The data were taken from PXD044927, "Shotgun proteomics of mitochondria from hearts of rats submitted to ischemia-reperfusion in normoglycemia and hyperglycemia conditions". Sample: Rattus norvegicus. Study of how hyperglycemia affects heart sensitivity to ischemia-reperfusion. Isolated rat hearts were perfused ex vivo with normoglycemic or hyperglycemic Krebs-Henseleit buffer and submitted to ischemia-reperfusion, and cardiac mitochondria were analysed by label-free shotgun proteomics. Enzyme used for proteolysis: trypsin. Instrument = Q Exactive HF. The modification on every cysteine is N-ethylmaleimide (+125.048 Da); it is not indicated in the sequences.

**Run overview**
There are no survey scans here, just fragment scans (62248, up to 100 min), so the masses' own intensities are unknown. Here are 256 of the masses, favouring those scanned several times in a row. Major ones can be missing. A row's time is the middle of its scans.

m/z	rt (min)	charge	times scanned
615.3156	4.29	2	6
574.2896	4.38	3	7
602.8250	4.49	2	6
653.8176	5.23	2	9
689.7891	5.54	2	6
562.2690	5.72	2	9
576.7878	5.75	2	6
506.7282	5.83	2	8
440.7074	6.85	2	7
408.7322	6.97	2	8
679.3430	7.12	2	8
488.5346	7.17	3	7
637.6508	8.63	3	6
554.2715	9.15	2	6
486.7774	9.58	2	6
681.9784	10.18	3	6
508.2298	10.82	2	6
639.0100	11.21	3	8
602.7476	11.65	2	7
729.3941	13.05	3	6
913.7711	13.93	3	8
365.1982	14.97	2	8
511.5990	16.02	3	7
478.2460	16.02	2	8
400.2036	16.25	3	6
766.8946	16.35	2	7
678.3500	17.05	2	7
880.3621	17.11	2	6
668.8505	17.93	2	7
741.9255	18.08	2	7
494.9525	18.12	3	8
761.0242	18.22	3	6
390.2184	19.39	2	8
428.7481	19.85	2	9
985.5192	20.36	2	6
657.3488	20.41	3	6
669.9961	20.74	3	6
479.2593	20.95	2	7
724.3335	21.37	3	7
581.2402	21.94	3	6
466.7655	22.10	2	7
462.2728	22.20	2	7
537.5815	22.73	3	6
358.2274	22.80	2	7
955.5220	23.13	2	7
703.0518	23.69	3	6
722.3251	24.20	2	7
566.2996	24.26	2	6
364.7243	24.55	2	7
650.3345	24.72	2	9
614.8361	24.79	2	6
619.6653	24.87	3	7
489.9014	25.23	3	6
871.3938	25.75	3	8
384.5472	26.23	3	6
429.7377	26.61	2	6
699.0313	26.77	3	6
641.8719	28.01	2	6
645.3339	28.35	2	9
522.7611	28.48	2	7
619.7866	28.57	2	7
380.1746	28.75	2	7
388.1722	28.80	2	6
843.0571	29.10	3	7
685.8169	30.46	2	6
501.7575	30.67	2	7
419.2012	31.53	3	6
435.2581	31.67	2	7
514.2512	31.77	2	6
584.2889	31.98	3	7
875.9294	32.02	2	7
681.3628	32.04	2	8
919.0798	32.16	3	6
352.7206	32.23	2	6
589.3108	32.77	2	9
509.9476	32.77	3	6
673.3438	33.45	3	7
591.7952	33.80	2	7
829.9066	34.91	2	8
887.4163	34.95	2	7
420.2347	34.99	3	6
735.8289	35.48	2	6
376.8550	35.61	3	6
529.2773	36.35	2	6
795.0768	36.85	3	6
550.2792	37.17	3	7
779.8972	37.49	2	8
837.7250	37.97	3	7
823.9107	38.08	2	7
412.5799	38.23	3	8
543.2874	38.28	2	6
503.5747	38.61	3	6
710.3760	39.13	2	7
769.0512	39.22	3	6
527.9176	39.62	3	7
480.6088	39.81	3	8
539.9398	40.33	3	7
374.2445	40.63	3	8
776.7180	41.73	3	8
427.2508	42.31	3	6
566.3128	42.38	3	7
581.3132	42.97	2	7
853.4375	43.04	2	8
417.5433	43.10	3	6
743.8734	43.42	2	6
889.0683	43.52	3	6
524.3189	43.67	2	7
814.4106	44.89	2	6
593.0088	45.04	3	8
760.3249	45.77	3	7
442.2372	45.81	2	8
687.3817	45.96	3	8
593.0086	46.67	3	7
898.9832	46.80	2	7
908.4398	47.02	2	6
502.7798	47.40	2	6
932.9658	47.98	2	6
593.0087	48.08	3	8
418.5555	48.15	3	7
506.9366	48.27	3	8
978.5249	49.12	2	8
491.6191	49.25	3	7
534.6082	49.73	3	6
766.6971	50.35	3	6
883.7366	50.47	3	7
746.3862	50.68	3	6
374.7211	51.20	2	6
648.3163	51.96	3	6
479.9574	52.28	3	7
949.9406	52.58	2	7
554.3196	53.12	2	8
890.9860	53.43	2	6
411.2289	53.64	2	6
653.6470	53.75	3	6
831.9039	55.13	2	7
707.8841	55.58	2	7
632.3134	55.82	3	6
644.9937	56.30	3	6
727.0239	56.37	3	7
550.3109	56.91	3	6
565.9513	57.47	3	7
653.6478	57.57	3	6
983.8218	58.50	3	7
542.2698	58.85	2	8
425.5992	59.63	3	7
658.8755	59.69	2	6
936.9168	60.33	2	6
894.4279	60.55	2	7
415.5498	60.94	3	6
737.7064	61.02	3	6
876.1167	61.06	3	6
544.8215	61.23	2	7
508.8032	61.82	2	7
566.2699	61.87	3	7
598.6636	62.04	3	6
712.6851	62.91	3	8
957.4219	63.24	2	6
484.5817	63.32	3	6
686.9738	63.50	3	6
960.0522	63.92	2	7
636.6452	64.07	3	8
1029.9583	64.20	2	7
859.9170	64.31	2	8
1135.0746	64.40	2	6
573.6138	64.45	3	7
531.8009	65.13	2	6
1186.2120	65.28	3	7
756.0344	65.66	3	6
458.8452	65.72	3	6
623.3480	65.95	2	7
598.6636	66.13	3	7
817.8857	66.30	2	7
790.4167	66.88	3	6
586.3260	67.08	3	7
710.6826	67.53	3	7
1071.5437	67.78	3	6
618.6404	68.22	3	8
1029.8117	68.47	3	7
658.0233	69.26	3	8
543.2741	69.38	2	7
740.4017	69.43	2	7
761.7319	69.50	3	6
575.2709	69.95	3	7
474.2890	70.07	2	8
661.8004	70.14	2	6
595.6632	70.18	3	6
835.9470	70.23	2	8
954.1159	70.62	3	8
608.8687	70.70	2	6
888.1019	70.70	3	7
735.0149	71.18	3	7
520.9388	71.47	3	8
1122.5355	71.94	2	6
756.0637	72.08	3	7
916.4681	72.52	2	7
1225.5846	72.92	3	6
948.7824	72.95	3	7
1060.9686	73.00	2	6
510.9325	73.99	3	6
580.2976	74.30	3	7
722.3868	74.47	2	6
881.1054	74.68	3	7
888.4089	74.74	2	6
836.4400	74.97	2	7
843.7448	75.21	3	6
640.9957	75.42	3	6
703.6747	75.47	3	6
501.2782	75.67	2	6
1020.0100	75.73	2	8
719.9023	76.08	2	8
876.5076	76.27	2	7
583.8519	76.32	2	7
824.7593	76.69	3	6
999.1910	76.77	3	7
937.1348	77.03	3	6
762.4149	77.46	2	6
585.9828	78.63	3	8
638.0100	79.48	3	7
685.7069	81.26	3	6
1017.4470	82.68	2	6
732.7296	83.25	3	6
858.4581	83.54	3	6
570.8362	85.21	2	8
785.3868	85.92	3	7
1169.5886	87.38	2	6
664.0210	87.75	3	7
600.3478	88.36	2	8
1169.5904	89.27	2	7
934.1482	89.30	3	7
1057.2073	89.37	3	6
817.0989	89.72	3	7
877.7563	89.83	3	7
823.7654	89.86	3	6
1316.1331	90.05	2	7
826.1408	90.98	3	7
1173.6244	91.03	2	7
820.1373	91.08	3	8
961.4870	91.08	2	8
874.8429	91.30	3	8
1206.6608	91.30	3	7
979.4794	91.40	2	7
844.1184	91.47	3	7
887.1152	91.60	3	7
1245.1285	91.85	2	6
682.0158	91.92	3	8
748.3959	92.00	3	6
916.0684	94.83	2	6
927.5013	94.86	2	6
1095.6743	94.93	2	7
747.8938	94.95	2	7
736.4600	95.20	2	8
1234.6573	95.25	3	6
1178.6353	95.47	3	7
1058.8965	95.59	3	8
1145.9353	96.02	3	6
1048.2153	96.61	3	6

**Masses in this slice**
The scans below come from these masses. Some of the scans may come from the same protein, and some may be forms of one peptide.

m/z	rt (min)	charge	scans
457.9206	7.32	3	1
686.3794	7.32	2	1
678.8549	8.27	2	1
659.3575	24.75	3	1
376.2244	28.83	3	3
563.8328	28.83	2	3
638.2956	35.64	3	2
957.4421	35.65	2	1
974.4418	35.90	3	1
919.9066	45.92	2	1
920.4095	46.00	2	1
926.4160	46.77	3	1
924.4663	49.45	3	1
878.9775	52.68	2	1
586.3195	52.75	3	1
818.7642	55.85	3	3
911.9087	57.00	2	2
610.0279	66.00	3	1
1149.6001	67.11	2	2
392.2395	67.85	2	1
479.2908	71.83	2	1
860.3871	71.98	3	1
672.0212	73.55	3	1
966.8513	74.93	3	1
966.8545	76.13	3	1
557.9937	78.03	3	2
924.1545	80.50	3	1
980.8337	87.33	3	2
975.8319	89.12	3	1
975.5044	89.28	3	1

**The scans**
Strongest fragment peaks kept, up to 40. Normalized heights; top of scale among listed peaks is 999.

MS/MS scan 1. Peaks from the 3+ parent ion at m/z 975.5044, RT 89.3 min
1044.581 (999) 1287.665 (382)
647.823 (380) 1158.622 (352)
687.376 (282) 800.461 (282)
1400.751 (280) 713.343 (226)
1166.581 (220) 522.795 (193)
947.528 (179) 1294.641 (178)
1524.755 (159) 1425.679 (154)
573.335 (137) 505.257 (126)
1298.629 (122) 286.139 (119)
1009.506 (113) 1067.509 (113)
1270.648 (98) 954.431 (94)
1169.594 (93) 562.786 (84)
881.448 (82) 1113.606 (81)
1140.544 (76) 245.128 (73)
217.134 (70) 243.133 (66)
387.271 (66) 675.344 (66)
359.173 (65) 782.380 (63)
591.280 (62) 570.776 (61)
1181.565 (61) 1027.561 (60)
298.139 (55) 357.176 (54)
Top candidate: LGDPAEYAHLVQMVIENPFLNGEVIR, high, 99%
Interpreted peaks:
- 217.134: internal PF-CO
- 243.133: internal IE
- 245.128: internal PF
- 286.139: b3
- 298.139: internal PAE
- 357.176: internal IEN
- 359.173: internal VQM
- 387.271: y3
- 522.795: y9²⁺
- 573.335: y5
- 647.823: b12²⁺
- 687.376: y6
- 713.343: b13²⁺
- 800.461: y7
- 947.528: y8
- 954.431: b9
- 1027.561: y9-NH3
- 1044.581: y9
- 1067.509: b10
- 1158.622: y10
- 1166.581: b11
- 1270.648: y11-NH3
- 1287.665: y11
- 1294.641: b12
- 1400.751: y12
- 1425.679: b13
- 1524.755: b14

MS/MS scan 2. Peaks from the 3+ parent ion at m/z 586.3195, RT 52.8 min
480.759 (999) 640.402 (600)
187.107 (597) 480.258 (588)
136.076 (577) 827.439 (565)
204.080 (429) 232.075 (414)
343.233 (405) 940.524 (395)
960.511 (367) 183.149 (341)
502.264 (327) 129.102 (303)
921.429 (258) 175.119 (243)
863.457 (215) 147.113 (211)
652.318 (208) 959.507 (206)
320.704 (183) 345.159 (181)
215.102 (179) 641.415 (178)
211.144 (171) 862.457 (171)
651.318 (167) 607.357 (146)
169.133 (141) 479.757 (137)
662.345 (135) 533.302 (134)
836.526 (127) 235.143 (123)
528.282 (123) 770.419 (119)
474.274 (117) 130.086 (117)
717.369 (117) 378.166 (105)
Top candidate: DVYVNSKDPVPSLPVK, fairly high, 90%
Interpreted peaks:
- 129.102: y1-H2O
- 130.086: y1-NH3
- 136.076: immonium Y
- 147.113: y1
- 187.107: a2
- 215.102: b2
- 320.704: y6²⁺
- 343.233: y3
- 378.166: b3
- 640.402: y6
- 651.318: b12²⁺
- 836.526: y8
- 921.429: b8

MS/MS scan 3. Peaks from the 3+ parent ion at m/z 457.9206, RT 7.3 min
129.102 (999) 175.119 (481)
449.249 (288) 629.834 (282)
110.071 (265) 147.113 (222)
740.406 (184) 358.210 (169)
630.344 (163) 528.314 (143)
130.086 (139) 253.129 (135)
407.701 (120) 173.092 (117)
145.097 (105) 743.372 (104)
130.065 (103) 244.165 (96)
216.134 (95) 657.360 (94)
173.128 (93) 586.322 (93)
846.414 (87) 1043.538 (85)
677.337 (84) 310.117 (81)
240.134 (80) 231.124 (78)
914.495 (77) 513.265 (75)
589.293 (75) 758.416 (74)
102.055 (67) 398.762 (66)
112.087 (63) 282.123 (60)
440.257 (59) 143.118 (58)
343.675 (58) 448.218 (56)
Top candidate: LSKEEKEAVGGPK, high, 99%
Interpreted peaks:
- 102.055: immonium E
- 129.102: y1-H2O
- 130.086: y1-NH3
- 147.113: y1
- 173.128: a2
- 244.165: y2
- 358.210: y4
- 440.257: b4-H2O
- 513.265: y10-H2O²⁺
- 528.314: y6
- 586.322: y11²⁺
- 629.834: y12²⁺
- 657.360: y7
- 914.495: y9
- 1043.538: y10

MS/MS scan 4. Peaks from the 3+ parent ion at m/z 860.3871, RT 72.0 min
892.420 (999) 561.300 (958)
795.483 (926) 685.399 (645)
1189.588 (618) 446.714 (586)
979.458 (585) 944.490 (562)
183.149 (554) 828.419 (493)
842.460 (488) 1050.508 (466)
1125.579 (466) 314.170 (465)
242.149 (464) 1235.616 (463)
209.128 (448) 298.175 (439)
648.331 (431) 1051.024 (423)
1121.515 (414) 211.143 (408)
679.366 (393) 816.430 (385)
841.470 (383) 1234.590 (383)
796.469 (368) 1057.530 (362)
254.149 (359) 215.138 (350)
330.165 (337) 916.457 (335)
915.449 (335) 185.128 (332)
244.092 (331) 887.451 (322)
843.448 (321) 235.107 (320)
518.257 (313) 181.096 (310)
Top candidate: YAYFN(deam)GCSSPTAPLSPM(ox)SPPGYK as its M+2 isotope, medium, 70%; else YAYFNGCSSPTAPLSPM(ox)SPPGYK as its M+3 isotope, very low, 20%
Interpreted peaks (first sequence):
- 235.107: b2
- 298.175: internal PLS
- 446.714: y8²⁺
- 561.300: y5
- 648.331: y6
- 828.419: y8-CH4SO
- 892.420: y8
- 915.449: y9-CH4SO
- 916.457: y9-CH4SO M+1
- 979.458: y9
- 1189.588: y11

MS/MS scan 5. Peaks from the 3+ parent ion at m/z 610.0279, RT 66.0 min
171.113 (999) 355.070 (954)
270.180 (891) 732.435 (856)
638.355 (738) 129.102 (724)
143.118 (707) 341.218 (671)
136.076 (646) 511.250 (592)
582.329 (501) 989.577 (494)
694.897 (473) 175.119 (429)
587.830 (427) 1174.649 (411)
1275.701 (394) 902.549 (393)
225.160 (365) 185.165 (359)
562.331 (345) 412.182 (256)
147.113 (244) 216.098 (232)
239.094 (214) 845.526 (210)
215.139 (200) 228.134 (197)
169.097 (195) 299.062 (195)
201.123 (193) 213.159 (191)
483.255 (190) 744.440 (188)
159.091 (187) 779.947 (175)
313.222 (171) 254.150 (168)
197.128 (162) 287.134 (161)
Top candidate: GLVAVITGGASGLGLSTAKR, high, 99%
Interpreted peaks:
- 143.118: a2
- 171.113: b2
- 175.119: y1
- 185.165: internal LV-CO
- 197.128: internal IT-H2O
- 201.123: internal LS
- 213.159: internal LV
- 215.139: internal IT
- 216.098: internal TGG
- 228.134: internal GLG
- 270.180: b3
- 287.134: internal TGGA
- 313.222: a4
- 341.218: b4
- 562.331: y5
- 587.830: y13²⁺
- 638.355: y14²⁺
- 694.897: y15²⁺
- 732.435: y7
- 779.947: y17²⁺
- 845.526: y8
- 902.549: y9
- 989.577: y10
- 1174.649: y13
- 1275.701: y14

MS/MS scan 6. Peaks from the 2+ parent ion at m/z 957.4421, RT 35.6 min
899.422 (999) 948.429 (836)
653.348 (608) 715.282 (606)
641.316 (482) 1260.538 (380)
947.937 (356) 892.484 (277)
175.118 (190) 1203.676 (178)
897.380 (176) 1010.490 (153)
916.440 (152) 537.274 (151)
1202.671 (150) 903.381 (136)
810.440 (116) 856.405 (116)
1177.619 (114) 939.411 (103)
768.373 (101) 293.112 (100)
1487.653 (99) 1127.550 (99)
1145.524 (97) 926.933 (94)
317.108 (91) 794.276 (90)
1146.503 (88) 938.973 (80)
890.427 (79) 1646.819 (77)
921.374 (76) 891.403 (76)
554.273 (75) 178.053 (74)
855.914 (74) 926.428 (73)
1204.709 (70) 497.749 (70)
Top candidate: DSGGISDRDLEDVAGHGGR as its M+1 isotope, high, 99%
Interpreted peaks:
- 175.118: y1
- 317.108: b4
- 554.273: y6
- 641.316: y12²⁺
- 653.348: y7
- 768.373: y8
- 855.914: y17²⁺
- 890.427: y18-H2O²⁺
- 899.422: y18²⁺
- 903.381: b9
- 947.937: precursor-H2O²⁺
- 948.429: precursor-NH3²⁺
- 1010.490: y10
- 1145.524: b11
- 1260.538: b12
- 1487.653: b15

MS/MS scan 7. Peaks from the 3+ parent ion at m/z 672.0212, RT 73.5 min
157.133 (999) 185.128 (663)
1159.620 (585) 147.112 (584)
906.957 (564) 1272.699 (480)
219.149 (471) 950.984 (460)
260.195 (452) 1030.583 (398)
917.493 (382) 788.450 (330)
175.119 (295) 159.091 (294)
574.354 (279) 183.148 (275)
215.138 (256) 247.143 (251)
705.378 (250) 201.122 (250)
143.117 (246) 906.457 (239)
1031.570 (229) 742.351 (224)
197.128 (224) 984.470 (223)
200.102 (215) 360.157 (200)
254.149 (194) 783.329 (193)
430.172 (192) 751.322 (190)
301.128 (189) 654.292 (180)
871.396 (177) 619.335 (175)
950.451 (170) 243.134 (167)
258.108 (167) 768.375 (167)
Top candidate: IAQEYHLELEDVNSLLK, high, 99%
Interpreted peaks:
- 147.112: y1
- 157.133: a2
- 185.128: b2
- 200.102: internal AQ
- 201.122: internal SL
- 215.138: internal LE-CO
- 243.134: internal LE
- 258.108: internal QE
- 260.195: y2
- 301.128: internal YH
- 430.172: internal EYH
- 574.354: y5
- 705.378: y12²⁺
- 742.351: b6
- 788.450: y7
- 906.457: y15-H2O²⁺
- 906.957: y15-NH3²⁺
- 917.493: y8
- 950.984: y16²⁺
- 984.470: b8
- 1030.583: y9
- 1159.620: y10
- 1272.699: y11

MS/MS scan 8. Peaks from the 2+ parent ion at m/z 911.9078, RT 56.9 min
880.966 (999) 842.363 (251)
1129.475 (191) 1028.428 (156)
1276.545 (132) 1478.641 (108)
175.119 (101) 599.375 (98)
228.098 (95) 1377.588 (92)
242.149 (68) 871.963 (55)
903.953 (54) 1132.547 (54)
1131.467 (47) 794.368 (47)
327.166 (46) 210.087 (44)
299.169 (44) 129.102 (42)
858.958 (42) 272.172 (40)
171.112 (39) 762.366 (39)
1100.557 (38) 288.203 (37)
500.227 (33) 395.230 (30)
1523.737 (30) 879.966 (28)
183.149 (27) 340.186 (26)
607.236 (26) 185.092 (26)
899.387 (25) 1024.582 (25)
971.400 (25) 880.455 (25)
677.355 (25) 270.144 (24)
Top candidate: ASSVTTFTGEPNMCPR, high, 99%
Interpreted peaks:
- 175.119: y1
- 228.098: b3-H2O
- 272.172: y2
- 327.166: b4-H2O
- 500.227: y3
- 842.363: y6
- 971.400: y7
- 1028.428: y8
- 1129.475: y9
- 1276.545: y10
- 1377.588: y11
- 1478.641: y12

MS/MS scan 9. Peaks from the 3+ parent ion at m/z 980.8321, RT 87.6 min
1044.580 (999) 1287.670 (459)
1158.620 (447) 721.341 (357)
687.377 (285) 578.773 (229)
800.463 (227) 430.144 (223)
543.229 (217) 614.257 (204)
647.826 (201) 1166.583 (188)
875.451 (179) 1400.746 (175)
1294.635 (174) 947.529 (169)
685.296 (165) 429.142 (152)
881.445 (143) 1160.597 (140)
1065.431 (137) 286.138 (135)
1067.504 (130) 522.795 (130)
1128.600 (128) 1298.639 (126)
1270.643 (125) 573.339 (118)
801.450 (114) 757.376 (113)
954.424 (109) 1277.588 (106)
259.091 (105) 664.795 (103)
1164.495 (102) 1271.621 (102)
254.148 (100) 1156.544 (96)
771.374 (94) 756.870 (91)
Relative to scan 1, this peptide measures about 15.98 Da heavier. Recurring here: scan 1's y6, y7, y8, y9, y9²⁺, y10, y11 and y12. Moved by the same mass, divided by the ion's charge: that scan's b13²⁺ to 721.341.
Top candidate: LGDPAEYAHLVQM(ox)VIENPFLNGEVIR, high, 99%
Interpreted peaks:
- 286.138: b3
- 522.795: y9²⁺
- 573.339: y5
- 647.826: b12²⁺
- 687.377: y6
- 721.341: b13²⁺
- 800.463: y7
- 947.529: y8
- 954.424: b9
- 1044.580: y9
- 1067.504: b10
- 1158.620: y10
- 1166.583: b11
- 1270.643: y11-NH3
- 1287.670: y11
- 1294.635: b12
- 1400.746: y12

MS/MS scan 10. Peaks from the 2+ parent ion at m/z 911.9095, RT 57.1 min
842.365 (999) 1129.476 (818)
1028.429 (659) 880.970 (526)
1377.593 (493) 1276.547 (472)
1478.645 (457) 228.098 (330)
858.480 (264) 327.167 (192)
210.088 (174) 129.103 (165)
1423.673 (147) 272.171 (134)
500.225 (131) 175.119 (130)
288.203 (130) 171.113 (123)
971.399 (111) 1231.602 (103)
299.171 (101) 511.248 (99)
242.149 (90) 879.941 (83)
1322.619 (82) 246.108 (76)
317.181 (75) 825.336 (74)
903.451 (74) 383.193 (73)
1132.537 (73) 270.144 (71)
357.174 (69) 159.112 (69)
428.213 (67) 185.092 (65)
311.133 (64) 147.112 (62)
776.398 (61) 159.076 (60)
Same precursor as scan 8 and at about the same time. The peaks in common include that scan's y3, y6, y7, y8, y9, y10, y11 and y12.
Top candidate: ASSVTTFTGEPNMCPR, high, 99%
Interpreted peaks:
- 159.076: b2
- 175.119: y1
- 228.098: b3-H2O
- 246.108: b3
- 272.171: y2
- 327.167: b4-H2O
- 428.213: b5-H2O
- 500.225: y3
- 825.336: y6-NH3
- 842.365: y6
- 971.399: y7
- 1028.429: y8
- 1129.476: y9
- 1276.547: y10
- 1377.593: y11
- 1478.645: y12

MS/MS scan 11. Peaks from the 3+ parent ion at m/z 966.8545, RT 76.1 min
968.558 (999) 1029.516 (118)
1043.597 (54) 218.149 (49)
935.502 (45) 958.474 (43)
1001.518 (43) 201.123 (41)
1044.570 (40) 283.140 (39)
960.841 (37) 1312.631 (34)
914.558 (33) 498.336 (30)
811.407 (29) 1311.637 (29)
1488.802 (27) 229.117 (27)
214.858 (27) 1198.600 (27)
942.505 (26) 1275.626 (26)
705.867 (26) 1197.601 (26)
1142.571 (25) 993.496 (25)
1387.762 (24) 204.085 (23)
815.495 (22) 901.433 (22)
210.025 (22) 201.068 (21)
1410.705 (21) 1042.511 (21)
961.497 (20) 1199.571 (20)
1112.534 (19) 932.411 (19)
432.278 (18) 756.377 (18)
Top candidate: KLGGNCIFAPANVTSEKEVQAALTLAK, fairly high, 90%
Interpreted peaks:
- 201.123: y2-NH3
- 218.149: y2
- 432.278: y4
- 705.867: b13²⁺
- 756.377: b14²⁺
- 811.407: b7
- 815.495: y8
- 914.558: y9
- 935.502: y18²⁺
- 958.474: b8
- 960.841: precursor-H2O³⁺
- 1001.518: a9
- 1029.516: b9
- 1042.511: b19²⁺
- 1043.597: y10
- 1044.570: y20²⁺
- 1197.601: b11
- 1198.600: b11 M+1
- 1275.626: b24-H2O²⁺
- 1311.637: b12
- 1312.631: b12 M+1
- 1387.762: y13
- 1410.705: b13
- 1488.802: y14

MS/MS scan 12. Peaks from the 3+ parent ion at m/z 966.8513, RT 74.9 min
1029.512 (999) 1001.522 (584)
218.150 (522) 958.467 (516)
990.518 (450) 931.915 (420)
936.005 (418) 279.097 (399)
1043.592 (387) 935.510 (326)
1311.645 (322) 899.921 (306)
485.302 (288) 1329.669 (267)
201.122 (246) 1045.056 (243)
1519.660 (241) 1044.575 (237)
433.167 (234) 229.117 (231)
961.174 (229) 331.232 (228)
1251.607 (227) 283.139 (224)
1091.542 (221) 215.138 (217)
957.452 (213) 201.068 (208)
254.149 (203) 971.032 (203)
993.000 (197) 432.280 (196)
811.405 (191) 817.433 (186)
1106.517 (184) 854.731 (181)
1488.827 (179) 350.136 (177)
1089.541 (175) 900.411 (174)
The same precursor as scan 11. Shared peaks include scan 11's b9, b12, y2, y4, y10, y14, y18²⁺ and y20²⁺.
Top candidate: KLGGNCIFAPANVTSEKEVQAALTLAK, fairly high, 90%
Interpreted peaks:
- 201.122: y2-NH3
- 215.138: internal LT
- 218.150: y2
- 229.117: internal EV
- 283.139: internal PAN
- 331.232: y3
- 432.280: y4
- 811.405: b7
- 935.510: y18²⁺
- 936.005: y18²⁺ M+1
- 958.467: b8
- 961.174: precursor-NH3³⁺
- 971.032: y19²⁺
- 993.000: b18²⁺
- 1001.522: a9
- 1029.512: b9
- 1043.592: y10
- 1044.575: y20²⁺
- 1311.645: b12
- 1488.827: y14

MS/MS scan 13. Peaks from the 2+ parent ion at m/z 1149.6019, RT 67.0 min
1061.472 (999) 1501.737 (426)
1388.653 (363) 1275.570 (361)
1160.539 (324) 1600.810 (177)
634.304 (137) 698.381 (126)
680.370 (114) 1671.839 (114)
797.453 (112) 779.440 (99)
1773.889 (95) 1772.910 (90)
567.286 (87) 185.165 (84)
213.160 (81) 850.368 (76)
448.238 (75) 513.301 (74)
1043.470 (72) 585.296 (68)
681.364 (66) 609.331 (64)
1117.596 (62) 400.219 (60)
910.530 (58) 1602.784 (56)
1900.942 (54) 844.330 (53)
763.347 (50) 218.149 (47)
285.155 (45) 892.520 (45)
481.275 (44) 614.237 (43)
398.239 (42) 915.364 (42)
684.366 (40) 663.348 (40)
Top candidate: LVGQGATAVLLDVPNSEGETEAK, fairly high, 90%
Interpreted peaks:
- 185.165: a2
- 213.160: b2
- 218.149: y2
- 285.155: internal VGQ
- 398.239: b4
- 448.238: y4
- 609.331: b7-H2O
- 614.237: internal PNSEGE
- 634.304: y6
- 680.370: b8-H2O
- 681.364: b8-NH3
- 698.381: b8
- 763.347: y7
- 779.440: b9-H2O
- 797.453: b9
- 850.368: y8
- 892.520: b10-H2O
- 910.530: b10
- 1043.470: y10-H2O
- 1061.472: y10
- 1160.539: y11
- 1275.570: y12
- 1388.653: y13
- 1501.737: y14
- 1600.810: y15
- 1671.839: y16
- 1772.910: y17
- 1900.942: y19

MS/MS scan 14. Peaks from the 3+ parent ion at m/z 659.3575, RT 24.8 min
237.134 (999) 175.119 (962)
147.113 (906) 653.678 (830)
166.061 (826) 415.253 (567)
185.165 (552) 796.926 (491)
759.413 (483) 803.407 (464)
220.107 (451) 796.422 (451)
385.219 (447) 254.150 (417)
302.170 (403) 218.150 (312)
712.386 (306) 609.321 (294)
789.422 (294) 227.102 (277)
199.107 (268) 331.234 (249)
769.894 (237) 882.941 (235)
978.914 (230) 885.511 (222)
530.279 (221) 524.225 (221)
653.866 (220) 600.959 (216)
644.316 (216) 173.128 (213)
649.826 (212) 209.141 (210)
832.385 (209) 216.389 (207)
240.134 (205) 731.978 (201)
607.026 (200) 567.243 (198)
Top candidate: RLDERPIHAEPQYPVR, very low, 30%
Interpreted peaks:
- 175.119: y1
- 385.219: b3
- 609.321: b10²⁺
- 653.678: precursor-NH3³⁺
- 759.413: y6
- 796.422: y13²⁺
- 796.926: y13²⁺ M+1
- 803.407: b13²⁺

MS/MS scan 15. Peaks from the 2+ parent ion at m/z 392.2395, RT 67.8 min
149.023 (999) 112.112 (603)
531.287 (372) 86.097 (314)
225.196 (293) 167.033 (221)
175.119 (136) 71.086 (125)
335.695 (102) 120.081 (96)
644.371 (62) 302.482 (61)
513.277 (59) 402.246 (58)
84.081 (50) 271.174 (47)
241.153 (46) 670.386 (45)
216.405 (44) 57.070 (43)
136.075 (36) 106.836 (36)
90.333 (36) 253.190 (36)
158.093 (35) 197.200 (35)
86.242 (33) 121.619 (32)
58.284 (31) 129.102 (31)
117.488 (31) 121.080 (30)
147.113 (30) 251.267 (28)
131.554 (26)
Top candidate: not identified

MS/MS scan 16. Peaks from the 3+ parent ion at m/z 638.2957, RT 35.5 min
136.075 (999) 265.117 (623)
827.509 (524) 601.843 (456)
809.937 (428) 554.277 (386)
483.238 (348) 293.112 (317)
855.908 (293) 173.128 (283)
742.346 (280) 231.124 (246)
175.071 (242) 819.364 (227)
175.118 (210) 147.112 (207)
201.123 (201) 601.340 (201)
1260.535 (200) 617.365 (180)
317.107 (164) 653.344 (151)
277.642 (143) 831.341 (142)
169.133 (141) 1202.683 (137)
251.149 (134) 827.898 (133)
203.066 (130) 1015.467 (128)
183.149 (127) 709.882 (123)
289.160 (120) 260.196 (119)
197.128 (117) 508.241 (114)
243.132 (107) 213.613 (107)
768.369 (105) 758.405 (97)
Top candidate: DSGGISDRDLEDVAGHGGR, high, 99%
Interpreted peaks:
- 175.071: a2
- 175.118: y1
- 203.066: b2
- 213.613: y4²⁺
- 277.642: y6²⁺
- 289.160: y3
- 317.107: b4
- 483.238: y5
- 554.277: y6
- 653.344: y7
- 742.346: y14²⁺
- 768.369: y8
- 855.908: y17²⁺
- 1260.535: b12

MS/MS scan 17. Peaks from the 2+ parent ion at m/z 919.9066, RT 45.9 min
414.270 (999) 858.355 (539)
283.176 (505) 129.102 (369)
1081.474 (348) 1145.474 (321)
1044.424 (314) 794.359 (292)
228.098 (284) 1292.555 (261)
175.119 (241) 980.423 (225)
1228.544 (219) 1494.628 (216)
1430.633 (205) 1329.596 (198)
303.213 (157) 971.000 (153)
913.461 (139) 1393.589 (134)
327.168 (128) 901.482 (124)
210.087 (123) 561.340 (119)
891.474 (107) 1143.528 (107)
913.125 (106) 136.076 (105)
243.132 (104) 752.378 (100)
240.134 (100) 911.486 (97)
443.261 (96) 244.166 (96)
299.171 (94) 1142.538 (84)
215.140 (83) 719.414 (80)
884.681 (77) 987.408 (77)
Relative to scan 10, this peptide measures about 15.99 Da heavier. The peaks in common include that scan's y1. Moved by the same mass: that scan's y6 to 858.355, y7 to 987.408, y8 to 1044.424, y9 to 1145.474, y10 to 1292.555.
Top candidate: ASSVTTFTGEPNM(ox)CPR, high, 99%
Interpreted peaks:
- 175.119: y1
- 228.098: b3-H2O
- 327.168: b4-H2O
- 794.359: y6-CH4SO
- 858.355: y6
- 980.423: y8-CH4SO
- 987.408: y7
- 1044.424: y8
- 1081.474: y9-CH4SO
- 1145.474: y9
- 1228.544: y10-CH4SO
- 1292.555: y10
- 1329.596: y11-CH4SO
- 1393.589: y11
- 1430.633: y12-CH4SO
- 1494.628: y12

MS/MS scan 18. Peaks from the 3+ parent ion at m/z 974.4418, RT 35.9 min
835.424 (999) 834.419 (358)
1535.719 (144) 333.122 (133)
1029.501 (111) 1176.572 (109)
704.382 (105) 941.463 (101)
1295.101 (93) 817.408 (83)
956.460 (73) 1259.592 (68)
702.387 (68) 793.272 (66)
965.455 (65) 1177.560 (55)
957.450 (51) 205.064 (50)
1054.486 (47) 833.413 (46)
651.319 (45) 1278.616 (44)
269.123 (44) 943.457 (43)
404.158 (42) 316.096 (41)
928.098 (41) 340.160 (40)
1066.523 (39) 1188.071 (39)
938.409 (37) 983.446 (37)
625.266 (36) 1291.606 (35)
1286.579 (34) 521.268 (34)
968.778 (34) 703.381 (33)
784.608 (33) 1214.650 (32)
Top candidate: M(ox)GQAGSTISNSHAQPFDFPDDNQNAKK, fairly high, 90%
Interpreted peaks:
- 205.064: b2
- 269.123: b3-CH4SO
- 316.096: b3-NH3
- 333.122: b3
- 340.160: b4-CH4SO
- 404.158: b4
- 702.387: y6
- 817.408: y7
- 938.409: b18-NH3²⁺
- 968.778: precursor-NH3³⁺
- 1029.501: y9
- 1176.572: y10
- 1259.592: y23²⁺
- 1286.579: y24-NH3²⁺
- 1291.606: y11
- 1295.101: y24²⁺
- 1535.719: y13

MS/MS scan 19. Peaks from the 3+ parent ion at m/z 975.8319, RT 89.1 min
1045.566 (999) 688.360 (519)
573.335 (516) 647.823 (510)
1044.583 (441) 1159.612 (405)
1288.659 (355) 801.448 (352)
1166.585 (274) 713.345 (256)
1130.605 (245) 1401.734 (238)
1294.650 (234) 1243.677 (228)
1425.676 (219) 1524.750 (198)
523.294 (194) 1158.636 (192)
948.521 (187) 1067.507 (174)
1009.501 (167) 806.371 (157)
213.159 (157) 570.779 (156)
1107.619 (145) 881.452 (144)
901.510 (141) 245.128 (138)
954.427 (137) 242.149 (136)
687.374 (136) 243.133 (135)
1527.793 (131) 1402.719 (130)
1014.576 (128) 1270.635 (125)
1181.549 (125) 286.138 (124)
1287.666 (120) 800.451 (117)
Compared with scan 1, this peptide measures about 0.98 Da heavier. Recurring here: that scan's b10, b11, b12, b12²⁺, b13, b13²⁺, b14 and y5. Moved by the same mass, divided by the ion's charge: scan 1's y6 to 688.360, y7 to 801.448, y8 to 948.521, y9 to 1045.566, y9²⁺ to 523.294.
Top candidate: LGDPAEYAHLVQMVIENPFLN(deam)GEVIR, high, 98%
Interpreted peaks:
- 213.159: internal LV
- 243.133: internal IE
- 245.128: internal PF
- 286.138: b3
- 523.294: y9²⁺
- 573.335: y5
- 647.823: b12²⁺
- 688.360: y6
- 713.345: b13²⁺
- 801.448: y7
- 948.521: y8
- 954.427: b9
- 1045.566: y9
- 1067.507: b10
- 1159.612: y10
- 1166.585: b11
- 1270.635: y11-H2O
- 1288.659: y11
- 1294.650: b12
- 1401.734: y12
- 1425.676: b13
- 1524.750: b14

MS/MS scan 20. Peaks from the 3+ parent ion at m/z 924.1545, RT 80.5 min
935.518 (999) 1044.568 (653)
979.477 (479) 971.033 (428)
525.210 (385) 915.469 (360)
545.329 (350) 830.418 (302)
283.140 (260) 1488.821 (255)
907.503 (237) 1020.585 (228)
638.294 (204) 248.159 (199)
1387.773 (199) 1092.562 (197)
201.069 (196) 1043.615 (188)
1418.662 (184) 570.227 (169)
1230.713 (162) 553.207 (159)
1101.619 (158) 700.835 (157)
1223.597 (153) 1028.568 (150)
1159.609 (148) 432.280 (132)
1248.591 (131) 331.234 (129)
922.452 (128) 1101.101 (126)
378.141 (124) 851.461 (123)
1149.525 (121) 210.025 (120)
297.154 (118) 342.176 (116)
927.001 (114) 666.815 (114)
Compared with scan 12, this peptide measures about 128.09 Da lighter. The peaks in common include that scan's y3, y4, y10, y14, y18²⁺, y19²⁺ and y20²⁺.
Top candidate: LGGNCIFAPANVTSEKEVQAALTLAK, fairly high, 90%
Interpreted peaks:
- 283.140: internal PAN
- 331.234: y3
- 342.176: b4
- 432.280: y4
- 553.207: b5-NH3
- 570.227: b5
- 851.461: y16²⁺
- 927.001: y18-NH3²⁺
- 935.518: y18²⁺
- 971.033: y19²⁺
- 1043.615: y10
- 1044.568: y20²⁺
- 1101.101: y21²⁺
- 1387.773: y13
- 1488.821: y14
Likely co-fragmented peptide: GLQVVEHACSVTSLMLGETM(ox)PSITK, charge 3, m/z 924.79; its peaks: y2 248.159, y5 545.329, y8 922.452, y9 979.477, y10 1092.562, b10 1149.525, y11 1223.597

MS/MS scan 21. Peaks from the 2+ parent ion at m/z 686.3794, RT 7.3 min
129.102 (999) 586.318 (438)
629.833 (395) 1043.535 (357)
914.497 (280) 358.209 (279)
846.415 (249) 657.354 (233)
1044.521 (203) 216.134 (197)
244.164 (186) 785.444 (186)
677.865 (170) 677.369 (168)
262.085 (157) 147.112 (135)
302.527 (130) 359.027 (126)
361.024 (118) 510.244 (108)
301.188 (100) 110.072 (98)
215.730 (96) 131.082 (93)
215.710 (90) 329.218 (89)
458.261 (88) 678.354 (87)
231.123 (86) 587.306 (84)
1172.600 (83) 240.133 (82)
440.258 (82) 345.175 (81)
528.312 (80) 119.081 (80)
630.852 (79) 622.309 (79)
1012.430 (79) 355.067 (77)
Same neutral mass as scan 3, at another charge and at about the same time. Recurring here: scan 3's y2, y4, y6, y7, y9, y10, y11²⁺ and y12²⁺.
Top candidate: LSKEEKEAVGGPK, high, 99%
Interpreted peaks:
- 129.102: y1-H2O
- 147.112: y1
- 216.134: internal SK
- 244.164: y2
- 301.188: y3
- 329.218: b3
- 345.175: internal SKE
- 358.209: y4
- 458.261: b4
- 528.312: y6
- 586.318: y11²⁺
- 587.306: b5
- 629.833: y12²⁺
- 657.354: y7
- 677.369: precursor-H2O²⁺
- 677.865: precursor-NH3²⁺
- 785.444: y8
- 914.497: y9
- 1043.535: y10

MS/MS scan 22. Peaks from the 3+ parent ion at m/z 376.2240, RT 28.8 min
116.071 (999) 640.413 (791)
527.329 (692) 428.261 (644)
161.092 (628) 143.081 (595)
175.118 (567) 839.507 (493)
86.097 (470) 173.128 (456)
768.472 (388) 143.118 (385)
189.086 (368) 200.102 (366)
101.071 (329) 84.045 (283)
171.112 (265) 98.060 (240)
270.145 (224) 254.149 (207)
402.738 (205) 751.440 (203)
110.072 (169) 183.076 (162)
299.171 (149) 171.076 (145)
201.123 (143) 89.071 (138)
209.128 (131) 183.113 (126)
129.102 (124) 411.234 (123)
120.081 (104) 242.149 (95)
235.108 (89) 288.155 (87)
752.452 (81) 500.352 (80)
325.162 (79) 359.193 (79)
Top candidate: LSSAAPKLSPR, medium, 75%
Interpreted peaks:
- 86.097: immonium L/I
- 173.128: a2
- 175.118: y1
- 183.113: b2-H2O
- 201.123: b2
- 270.145: b3-H2O
- 288.155: b3
- 359.193: b4
- 751.440: b8-NH3
- 839.507: y8

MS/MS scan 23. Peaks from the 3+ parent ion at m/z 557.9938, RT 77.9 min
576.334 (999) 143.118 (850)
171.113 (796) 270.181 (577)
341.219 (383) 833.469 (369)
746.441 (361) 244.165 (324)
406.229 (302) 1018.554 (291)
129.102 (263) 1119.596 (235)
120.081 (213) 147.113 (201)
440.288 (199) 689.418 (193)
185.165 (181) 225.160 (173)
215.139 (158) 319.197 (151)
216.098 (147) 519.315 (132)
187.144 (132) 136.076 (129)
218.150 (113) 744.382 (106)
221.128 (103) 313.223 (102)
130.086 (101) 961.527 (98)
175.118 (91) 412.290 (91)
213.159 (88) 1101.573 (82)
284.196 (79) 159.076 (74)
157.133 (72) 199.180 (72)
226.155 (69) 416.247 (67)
Against scan 5, this peptide measures about 156.10 Da lighter. Recurring here: that scan's b2, b3 and b4. Shifted by that mass: that scan's y5 to 406.229 (y4 here), y7 to 576.334 (y6 here), y8 to 689.418 (y7 here), y9 to 746.441 (y8 here), y10 to 833.469 (y9 here).
Top candidate: GLVAVITGGASGLGLSTAK, high, 99%
Interpreted peaks:
- 129.102: y1-H2O
- 130.086: y1-NH3
- 143.118: a2
- 147.113: y1
- 159.076: internal TG
- 171.113: b2
- 185.165: internal LV-CO
- 187.144: internal IT-CO
- 213.159: internal LV
- 215.139: internal IT
- 216.098: internal TGG
- 218.150: y2
- 270.181: b3
- 284.196: internal LVA
- 313.223: a4
- 319.197: y3
- 341.219: b4
- 406.229: y4
- 412.290: a5
- 440.288: b5
- 519.315: y5
- 576.334: y6
- 689.418: y7
- 746.441: y8
- 833.469: y9
- 961.527: y11
- 1018.554: y12
- 1119.596: y13

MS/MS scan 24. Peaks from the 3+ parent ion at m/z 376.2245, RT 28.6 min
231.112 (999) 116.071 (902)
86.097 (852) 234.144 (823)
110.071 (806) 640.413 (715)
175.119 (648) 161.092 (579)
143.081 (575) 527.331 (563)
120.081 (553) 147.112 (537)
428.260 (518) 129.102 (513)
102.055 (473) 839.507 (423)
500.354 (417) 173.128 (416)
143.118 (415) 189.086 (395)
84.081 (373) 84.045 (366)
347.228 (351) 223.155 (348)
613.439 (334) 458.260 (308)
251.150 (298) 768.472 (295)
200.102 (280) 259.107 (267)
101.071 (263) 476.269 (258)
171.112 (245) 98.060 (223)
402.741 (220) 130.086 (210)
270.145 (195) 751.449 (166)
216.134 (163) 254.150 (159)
Top candidate: IQGDRPLLSK, medium, 75%
Interpreted peaks:
- 84.045: immonium Q-NH3
- 84.081: immonium K-NH3
- 86.097: immonium L/I
- 101.071: immonium Q
- 129.102: y1-H2O
- 130.086: y1-NH3
- 147.112: y1
- 216.134: y2-H2O
- 234.144: y2
- 347.228: y3

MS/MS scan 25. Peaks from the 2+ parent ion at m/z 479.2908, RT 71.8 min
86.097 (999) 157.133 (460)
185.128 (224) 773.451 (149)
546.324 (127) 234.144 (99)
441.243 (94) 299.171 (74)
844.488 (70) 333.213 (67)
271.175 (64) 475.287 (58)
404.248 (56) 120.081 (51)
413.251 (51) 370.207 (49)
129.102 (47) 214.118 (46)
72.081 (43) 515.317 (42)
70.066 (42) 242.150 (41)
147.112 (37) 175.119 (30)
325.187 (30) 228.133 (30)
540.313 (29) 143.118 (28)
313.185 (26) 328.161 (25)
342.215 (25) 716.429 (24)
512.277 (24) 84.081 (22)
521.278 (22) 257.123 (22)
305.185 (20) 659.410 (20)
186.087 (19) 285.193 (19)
Top candidate: IQQLAGTVK, high, 98%
Interpreted peaks:
- 72.081: immonium V
- 84.081: immonium K-NH3
- 86.097: immonium L/I
- 129.102: y1-H2O
- 147.112: y1
- 157.133: internal LA-CO
- 185.128: internal LA
- 242.150: b2
- 257.123: internal QQ
- 313.185: internal QLA
- 342.215: a3
- 370.207: b3
- 404.248: y4
- 441.243: internal QQLA
- 475.287: y5
- 716.429: y7
- 844.488: y8

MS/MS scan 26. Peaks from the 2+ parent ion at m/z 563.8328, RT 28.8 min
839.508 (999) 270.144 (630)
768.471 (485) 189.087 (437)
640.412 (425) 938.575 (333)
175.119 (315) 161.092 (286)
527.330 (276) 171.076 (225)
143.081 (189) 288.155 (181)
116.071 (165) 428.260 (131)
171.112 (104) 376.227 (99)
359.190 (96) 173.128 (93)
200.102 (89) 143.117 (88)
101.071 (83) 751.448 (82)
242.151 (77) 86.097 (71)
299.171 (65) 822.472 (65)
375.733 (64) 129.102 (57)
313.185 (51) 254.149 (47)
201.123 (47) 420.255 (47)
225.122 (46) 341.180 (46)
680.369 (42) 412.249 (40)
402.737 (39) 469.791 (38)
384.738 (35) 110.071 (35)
Top candidate: LSSAAPKLSPR, medium, 75%
Interpreted peaks:
- 86.097: immonium L/I
- 143.081: internal AA
- 173.128: a2
- 175.119: y1
- 201.123: b2
- 270.144: b3-H2O
- 288.155: b3
- 341.180: b4-H2O
- 359.190: b4
- 375.733: b8-H2O²⁺
- 384.738: b8²⁺
- 420.255: y8²⁺
- 822.472: y8-NH3
- 839.508: y8

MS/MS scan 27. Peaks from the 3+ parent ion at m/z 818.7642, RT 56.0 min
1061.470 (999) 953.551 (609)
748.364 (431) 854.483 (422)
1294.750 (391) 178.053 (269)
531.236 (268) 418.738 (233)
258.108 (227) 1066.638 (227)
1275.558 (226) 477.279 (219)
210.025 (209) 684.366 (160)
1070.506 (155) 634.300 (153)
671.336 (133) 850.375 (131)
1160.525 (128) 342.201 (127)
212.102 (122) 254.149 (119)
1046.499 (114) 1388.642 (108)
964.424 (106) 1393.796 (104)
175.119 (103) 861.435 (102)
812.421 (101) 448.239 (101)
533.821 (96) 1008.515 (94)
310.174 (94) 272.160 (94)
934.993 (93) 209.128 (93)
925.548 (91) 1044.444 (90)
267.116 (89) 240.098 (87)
Against scan 13, this peptide measures about 156.08 Da heavier. Recurring here: scan 13's y4, y6, y8, y10, y11, y12 and y13. Moved by the same mass: that scan's b9 to 953.551 (b10 here).
Top candidate: RLVGQGATAVLLDVPNSEGETEAK, fairly high, 90%
Interpreted peaks:
- 212.102: internal PN
- 254.149: internal TAV-H2O
- 272.160: internal TAV
- 342.201: internal LLD
- 418.738: b9-H2O²⁺
- 448.239: y4
- 477.279: b10²⁺
- 531.236: y10²⁺
- 533.821: b11²⁺
- 634.300: y6
- 850.375: y8
- 854.483: b9
- 925.548: a10
- 953.551: b10
- 964.424: y9
- 1044.444: y10-NH3
- 1061.470: y10
- 1066.638: b11
- 1160.525: y11
- 1275.558: y12
- 1294.750: b13
- 1388.642: y13
- 1393.796: b14

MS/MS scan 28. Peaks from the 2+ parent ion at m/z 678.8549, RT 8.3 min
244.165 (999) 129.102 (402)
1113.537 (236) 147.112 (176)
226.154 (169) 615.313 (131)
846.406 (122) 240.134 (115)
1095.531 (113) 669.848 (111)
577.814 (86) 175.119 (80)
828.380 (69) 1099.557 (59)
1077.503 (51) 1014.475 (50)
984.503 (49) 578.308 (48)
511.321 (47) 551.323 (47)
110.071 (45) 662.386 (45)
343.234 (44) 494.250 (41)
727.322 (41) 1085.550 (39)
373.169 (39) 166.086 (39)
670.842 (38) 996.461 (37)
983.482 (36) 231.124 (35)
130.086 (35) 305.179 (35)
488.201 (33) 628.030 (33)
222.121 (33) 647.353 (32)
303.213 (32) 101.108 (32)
Top candidate: EKDDKETPAVPK, high, 99%
Interpreted peaks:
- 101.108: immonium K
- 129.102: y1-H2O
- 130.086: y1-NH3
- 147.112: y1
- 226.154: y2-H2O
- 240.134: b2-H2O
- 244.165: y2
- 343.234: y3
- 373.169: b3
- 488.201: b4
- 511.321: y5
- 669.848: precursor-H2O²⁺
- 727.322: b6-H2O
- 828.380: b7-H2O
- 996.461: b9-H2O
- 1014.475: b9
- 1085.550: a10
- 1095.531: b10-H2O
- 1099.557: y10
- 1113.537: b10

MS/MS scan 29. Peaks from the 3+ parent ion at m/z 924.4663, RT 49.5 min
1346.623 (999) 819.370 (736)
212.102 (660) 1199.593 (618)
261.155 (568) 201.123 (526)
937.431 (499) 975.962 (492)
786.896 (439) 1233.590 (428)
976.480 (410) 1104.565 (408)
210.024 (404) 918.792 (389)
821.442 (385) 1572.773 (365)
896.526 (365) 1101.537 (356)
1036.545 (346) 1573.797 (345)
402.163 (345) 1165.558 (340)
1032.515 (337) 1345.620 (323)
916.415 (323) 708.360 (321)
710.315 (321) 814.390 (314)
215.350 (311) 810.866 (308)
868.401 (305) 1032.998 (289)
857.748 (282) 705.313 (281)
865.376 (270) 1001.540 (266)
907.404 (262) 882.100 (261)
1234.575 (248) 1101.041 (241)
Top candidate: SLLQEHLSQYPEIEEEVSRKDNK, fairly high, 90%
Interpreted peaks:
- 201.123: b2
- 261.155: y2
- 708.360: b6
- 786.896: y13²⁺
- 821.442: b7
- 918.792: precursor-NH3³⁺
- 975.962: y16²⁺
- 1032.515: y17²⁺
- 1036.545: b9
- 1101.041: y18²⁺
- 1101.537: y18²⁺ M+1
- 1104.565: y9
- 1165.558: y19²⁺
- 1199.593: b10
- 1233.590: y10
- 1572.773: y13

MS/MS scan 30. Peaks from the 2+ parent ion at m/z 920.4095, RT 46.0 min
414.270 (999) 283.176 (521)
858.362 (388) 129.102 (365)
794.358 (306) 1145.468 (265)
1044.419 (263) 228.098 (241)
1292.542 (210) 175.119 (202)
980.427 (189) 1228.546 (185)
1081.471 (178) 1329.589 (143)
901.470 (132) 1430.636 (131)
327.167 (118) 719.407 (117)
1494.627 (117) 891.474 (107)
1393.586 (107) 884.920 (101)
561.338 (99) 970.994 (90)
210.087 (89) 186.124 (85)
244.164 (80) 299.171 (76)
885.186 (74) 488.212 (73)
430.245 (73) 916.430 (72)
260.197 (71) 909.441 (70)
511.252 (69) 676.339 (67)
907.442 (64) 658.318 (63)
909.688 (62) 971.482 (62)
Top candidate: ASSVTTFTGEPNM(ox)CPR as its M+1 isotope, fairly high, 90%
Interpreted peaks:
- 175.119: y1
- 228.098: b3-H2O
- 327.167: b4-H2O
- 676.339: b7-H2O
- 794.358: y6-CH4SO
- 858.362: y6
- 980.427: y8-CH4SO
- 1044.419: y8
- 1081.471: y9-CH4SO
- 1145.468: y9
- 1228.546: y10-CH4SO
- 1292.542: y10
- 1329.589: y11-CH4SO
- 1393.586: y11
- 1430.636: y12-CH4SO
- 1494.627: y12

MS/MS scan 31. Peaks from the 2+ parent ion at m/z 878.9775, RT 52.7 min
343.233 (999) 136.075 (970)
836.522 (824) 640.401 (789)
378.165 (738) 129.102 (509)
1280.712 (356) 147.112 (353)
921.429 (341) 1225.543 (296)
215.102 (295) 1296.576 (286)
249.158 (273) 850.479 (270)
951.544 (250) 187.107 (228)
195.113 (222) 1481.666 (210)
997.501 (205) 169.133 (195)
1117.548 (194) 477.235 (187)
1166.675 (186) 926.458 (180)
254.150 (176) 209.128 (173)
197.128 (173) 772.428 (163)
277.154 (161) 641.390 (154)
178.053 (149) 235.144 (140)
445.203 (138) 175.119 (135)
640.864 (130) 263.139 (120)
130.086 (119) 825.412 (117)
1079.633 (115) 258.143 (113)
Same neutral mass as scan 2, in a different charge state and at about the same time. The peaks in common include scan 2's b2, b3, b8, y1, y3, y6 and y8.
Top candidate: DVYVNSKDPVPSLPVK, high, 99%
Interpreted peaks:
- 129.102: y1-H2O
- 130.086: y1-NH3
- 136.075: immonium Y
- 147.112: y1
- 169.133: internal PV-CO
- 187.107: a2
- 197.128: internal PV
- 215.102: b2
- 235.144: internal VY-CO
- 263.139: internal VY
- 343.233: y3
- 378.165: b3
- 445.203: internal NSKD
- 477.235: b4
- 640.401: y6
- 640.864: y12²⁺
- 836.522: y8
- 921.429: b8
- 951.544: y9
- 1079.633: y10
- 1117.548: b10
- 1166.675: y11
- 1280.712: y12

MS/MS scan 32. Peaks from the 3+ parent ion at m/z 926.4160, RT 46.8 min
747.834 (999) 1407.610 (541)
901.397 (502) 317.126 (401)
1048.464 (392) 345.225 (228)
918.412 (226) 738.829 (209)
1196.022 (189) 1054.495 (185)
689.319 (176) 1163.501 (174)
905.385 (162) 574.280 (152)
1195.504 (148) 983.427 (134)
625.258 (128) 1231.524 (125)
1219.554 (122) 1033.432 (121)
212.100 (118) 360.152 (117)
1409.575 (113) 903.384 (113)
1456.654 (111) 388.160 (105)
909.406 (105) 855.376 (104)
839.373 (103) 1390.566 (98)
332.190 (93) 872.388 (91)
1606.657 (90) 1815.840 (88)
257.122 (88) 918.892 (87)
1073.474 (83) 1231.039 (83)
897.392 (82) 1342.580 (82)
Top candidate: MGQAGSTISNSHAQPFDFPDDNQNAK, fairly high, 90%
Interpreted peaks:
- 257.122: internal GQA
- 317.126: b3
- 332.190: y3
- 360.152: internal PFD
- 388.160: b4
- 689.319: y6
- 872.388: y15²⁺
- 901.397: y8
- 1048.464: y9
- 1163.501: y10
- 1231.039: y23²⁺
- 1390.566: y12-NH3
- 1407.610: y12

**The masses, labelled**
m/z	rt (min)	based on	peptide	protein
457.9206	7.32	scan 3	LSKEEKEAVGGPK	Trdn
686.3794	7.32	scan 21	LSKEEKEAVGGPK	Trdn
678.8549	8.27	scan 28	EKDDKETPAVPK	Trdn (or a close relative)
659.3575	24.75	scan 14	RLDERPIHAEPQYPVR (only a guess)	Cdh2, if the peptide is right
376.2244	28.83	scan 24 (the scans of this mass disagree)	IQGDRPLLSK (uncertain)	-
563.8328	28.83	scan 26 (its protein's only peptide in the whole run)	LSSAAPKLSPR (uncertain)	Col6a6, if the peptide is right (rests on one peptide)
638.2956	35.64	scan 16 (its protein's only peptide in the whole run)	DSGGISDRDLEDVAGHGGR	Cd99 (rests on one peptide)
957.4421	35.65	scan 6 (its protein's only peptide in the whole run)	DSGGISDRDLEDVAGHGGR as its M+1 isotope	Cd99 (rests on one peptide)
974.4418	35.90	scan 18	M(ox)GQAGSTISNSHAQPFDFPDDNQNAKK	Gja1
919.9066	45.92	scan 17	ASSVTTFTGEPNM(ox)CPR	Crip2
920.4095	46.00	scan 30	ASSVTTFTGEPNM(ox)CPR as its M+1 isotope	Crip2
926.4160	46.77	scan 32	MGQAGSTISNSHAQPFDFPDDNQNAK	Gja1
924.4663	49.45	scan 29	SLLQEHLSQYPEIEEEVSRKDNK	Ndufaf4
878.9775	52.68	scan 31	DVYVNSKDPVPSLPVK	Ndufaf4
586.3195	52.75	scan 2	DVYVNSKDPVPSLPVK	Ndufaf4
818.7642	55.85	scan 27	RLVGQGATAVLLDVPNSEGETEAK	Hsd17b10
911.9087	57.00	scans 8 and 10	ASSVTTFTGEPNMCPR	Crip2
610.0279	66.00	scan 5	GLVAVITGGASGLGLSTAKR	Hsd17b10
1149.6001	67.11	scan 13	LVGQGATAVLLDVPNSEGETEAK	Hsd17b10
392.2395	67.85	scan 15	unlabelled	-
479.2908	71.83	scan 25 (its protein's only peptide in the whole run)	IQQLAGTVK	Traf5 (rests on one peptide)
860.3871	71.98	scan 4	YAYFN(deam)GCSSPTAPLSPM(ox)SPPGYK as its M+2 isotope (uncertain)	Gja1
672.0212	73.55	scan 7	IAQEYHLELEDVNSLLK	Ndufaf4
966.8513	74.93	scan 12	KLGGNCIFAPANVTSEKEVQAALTLAK	Hsd17b10
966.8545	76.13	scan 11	KLGGNCIFAPANVTSEKEVQAALTLAK	Hsd17b10
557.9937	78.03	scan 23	GLVAVITGGASGLGLSTAK	Hsd17b10
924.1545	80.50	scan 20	LGGNCIFAPANVTSEKEVQAALTLAK	Hsd17b10
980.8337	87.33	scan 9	LGDPAEYAHLVQM(ox)VIENPFLNGEVIR	Hsd17b10
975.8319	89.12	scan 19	LGDPAEYAHLVQMVIENPFLN(deam)GEVIR	Hsd17b10
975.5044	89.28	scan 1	LGDPAEYAHLVQMVIENPFLNGEVIR	Hsd17b10

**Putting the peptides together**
- Scans 1, 5, 9, 11, 12, 13, 19, 20, 23 and 27: 7 peptides of 3-hydroxyacyl-CoA dehydrogenase type-2 (Hsd17b10, O70351). These scans cover residues 10-79 and 227-252 of its 261 residues.
- Scans 2, 7, 29 and 31: 3 peptides of NADH dehydrogenase [ubiquinone] 1 alpha subcomplex assembly factor 4 (Ndufaf4, Q9NQR8). These scans cover residues 38-60, 67-82 and 137-153 of its 174 residues.
- Scans 3, 21 and 28: 2 peptides of Isoform 3 of Triadin (Trdn, Q9QX75-3). These scans cover residues 249-260 and 267-279 of its 287 residues. 1 of the peptides could also come from a close relative.
- Scans 4, 18 and 32: 3 peptides of Gap junction alpha-1 protein (Gja1, P08050). These scans cover residues 265-287 and 320-346 of its 382 residues.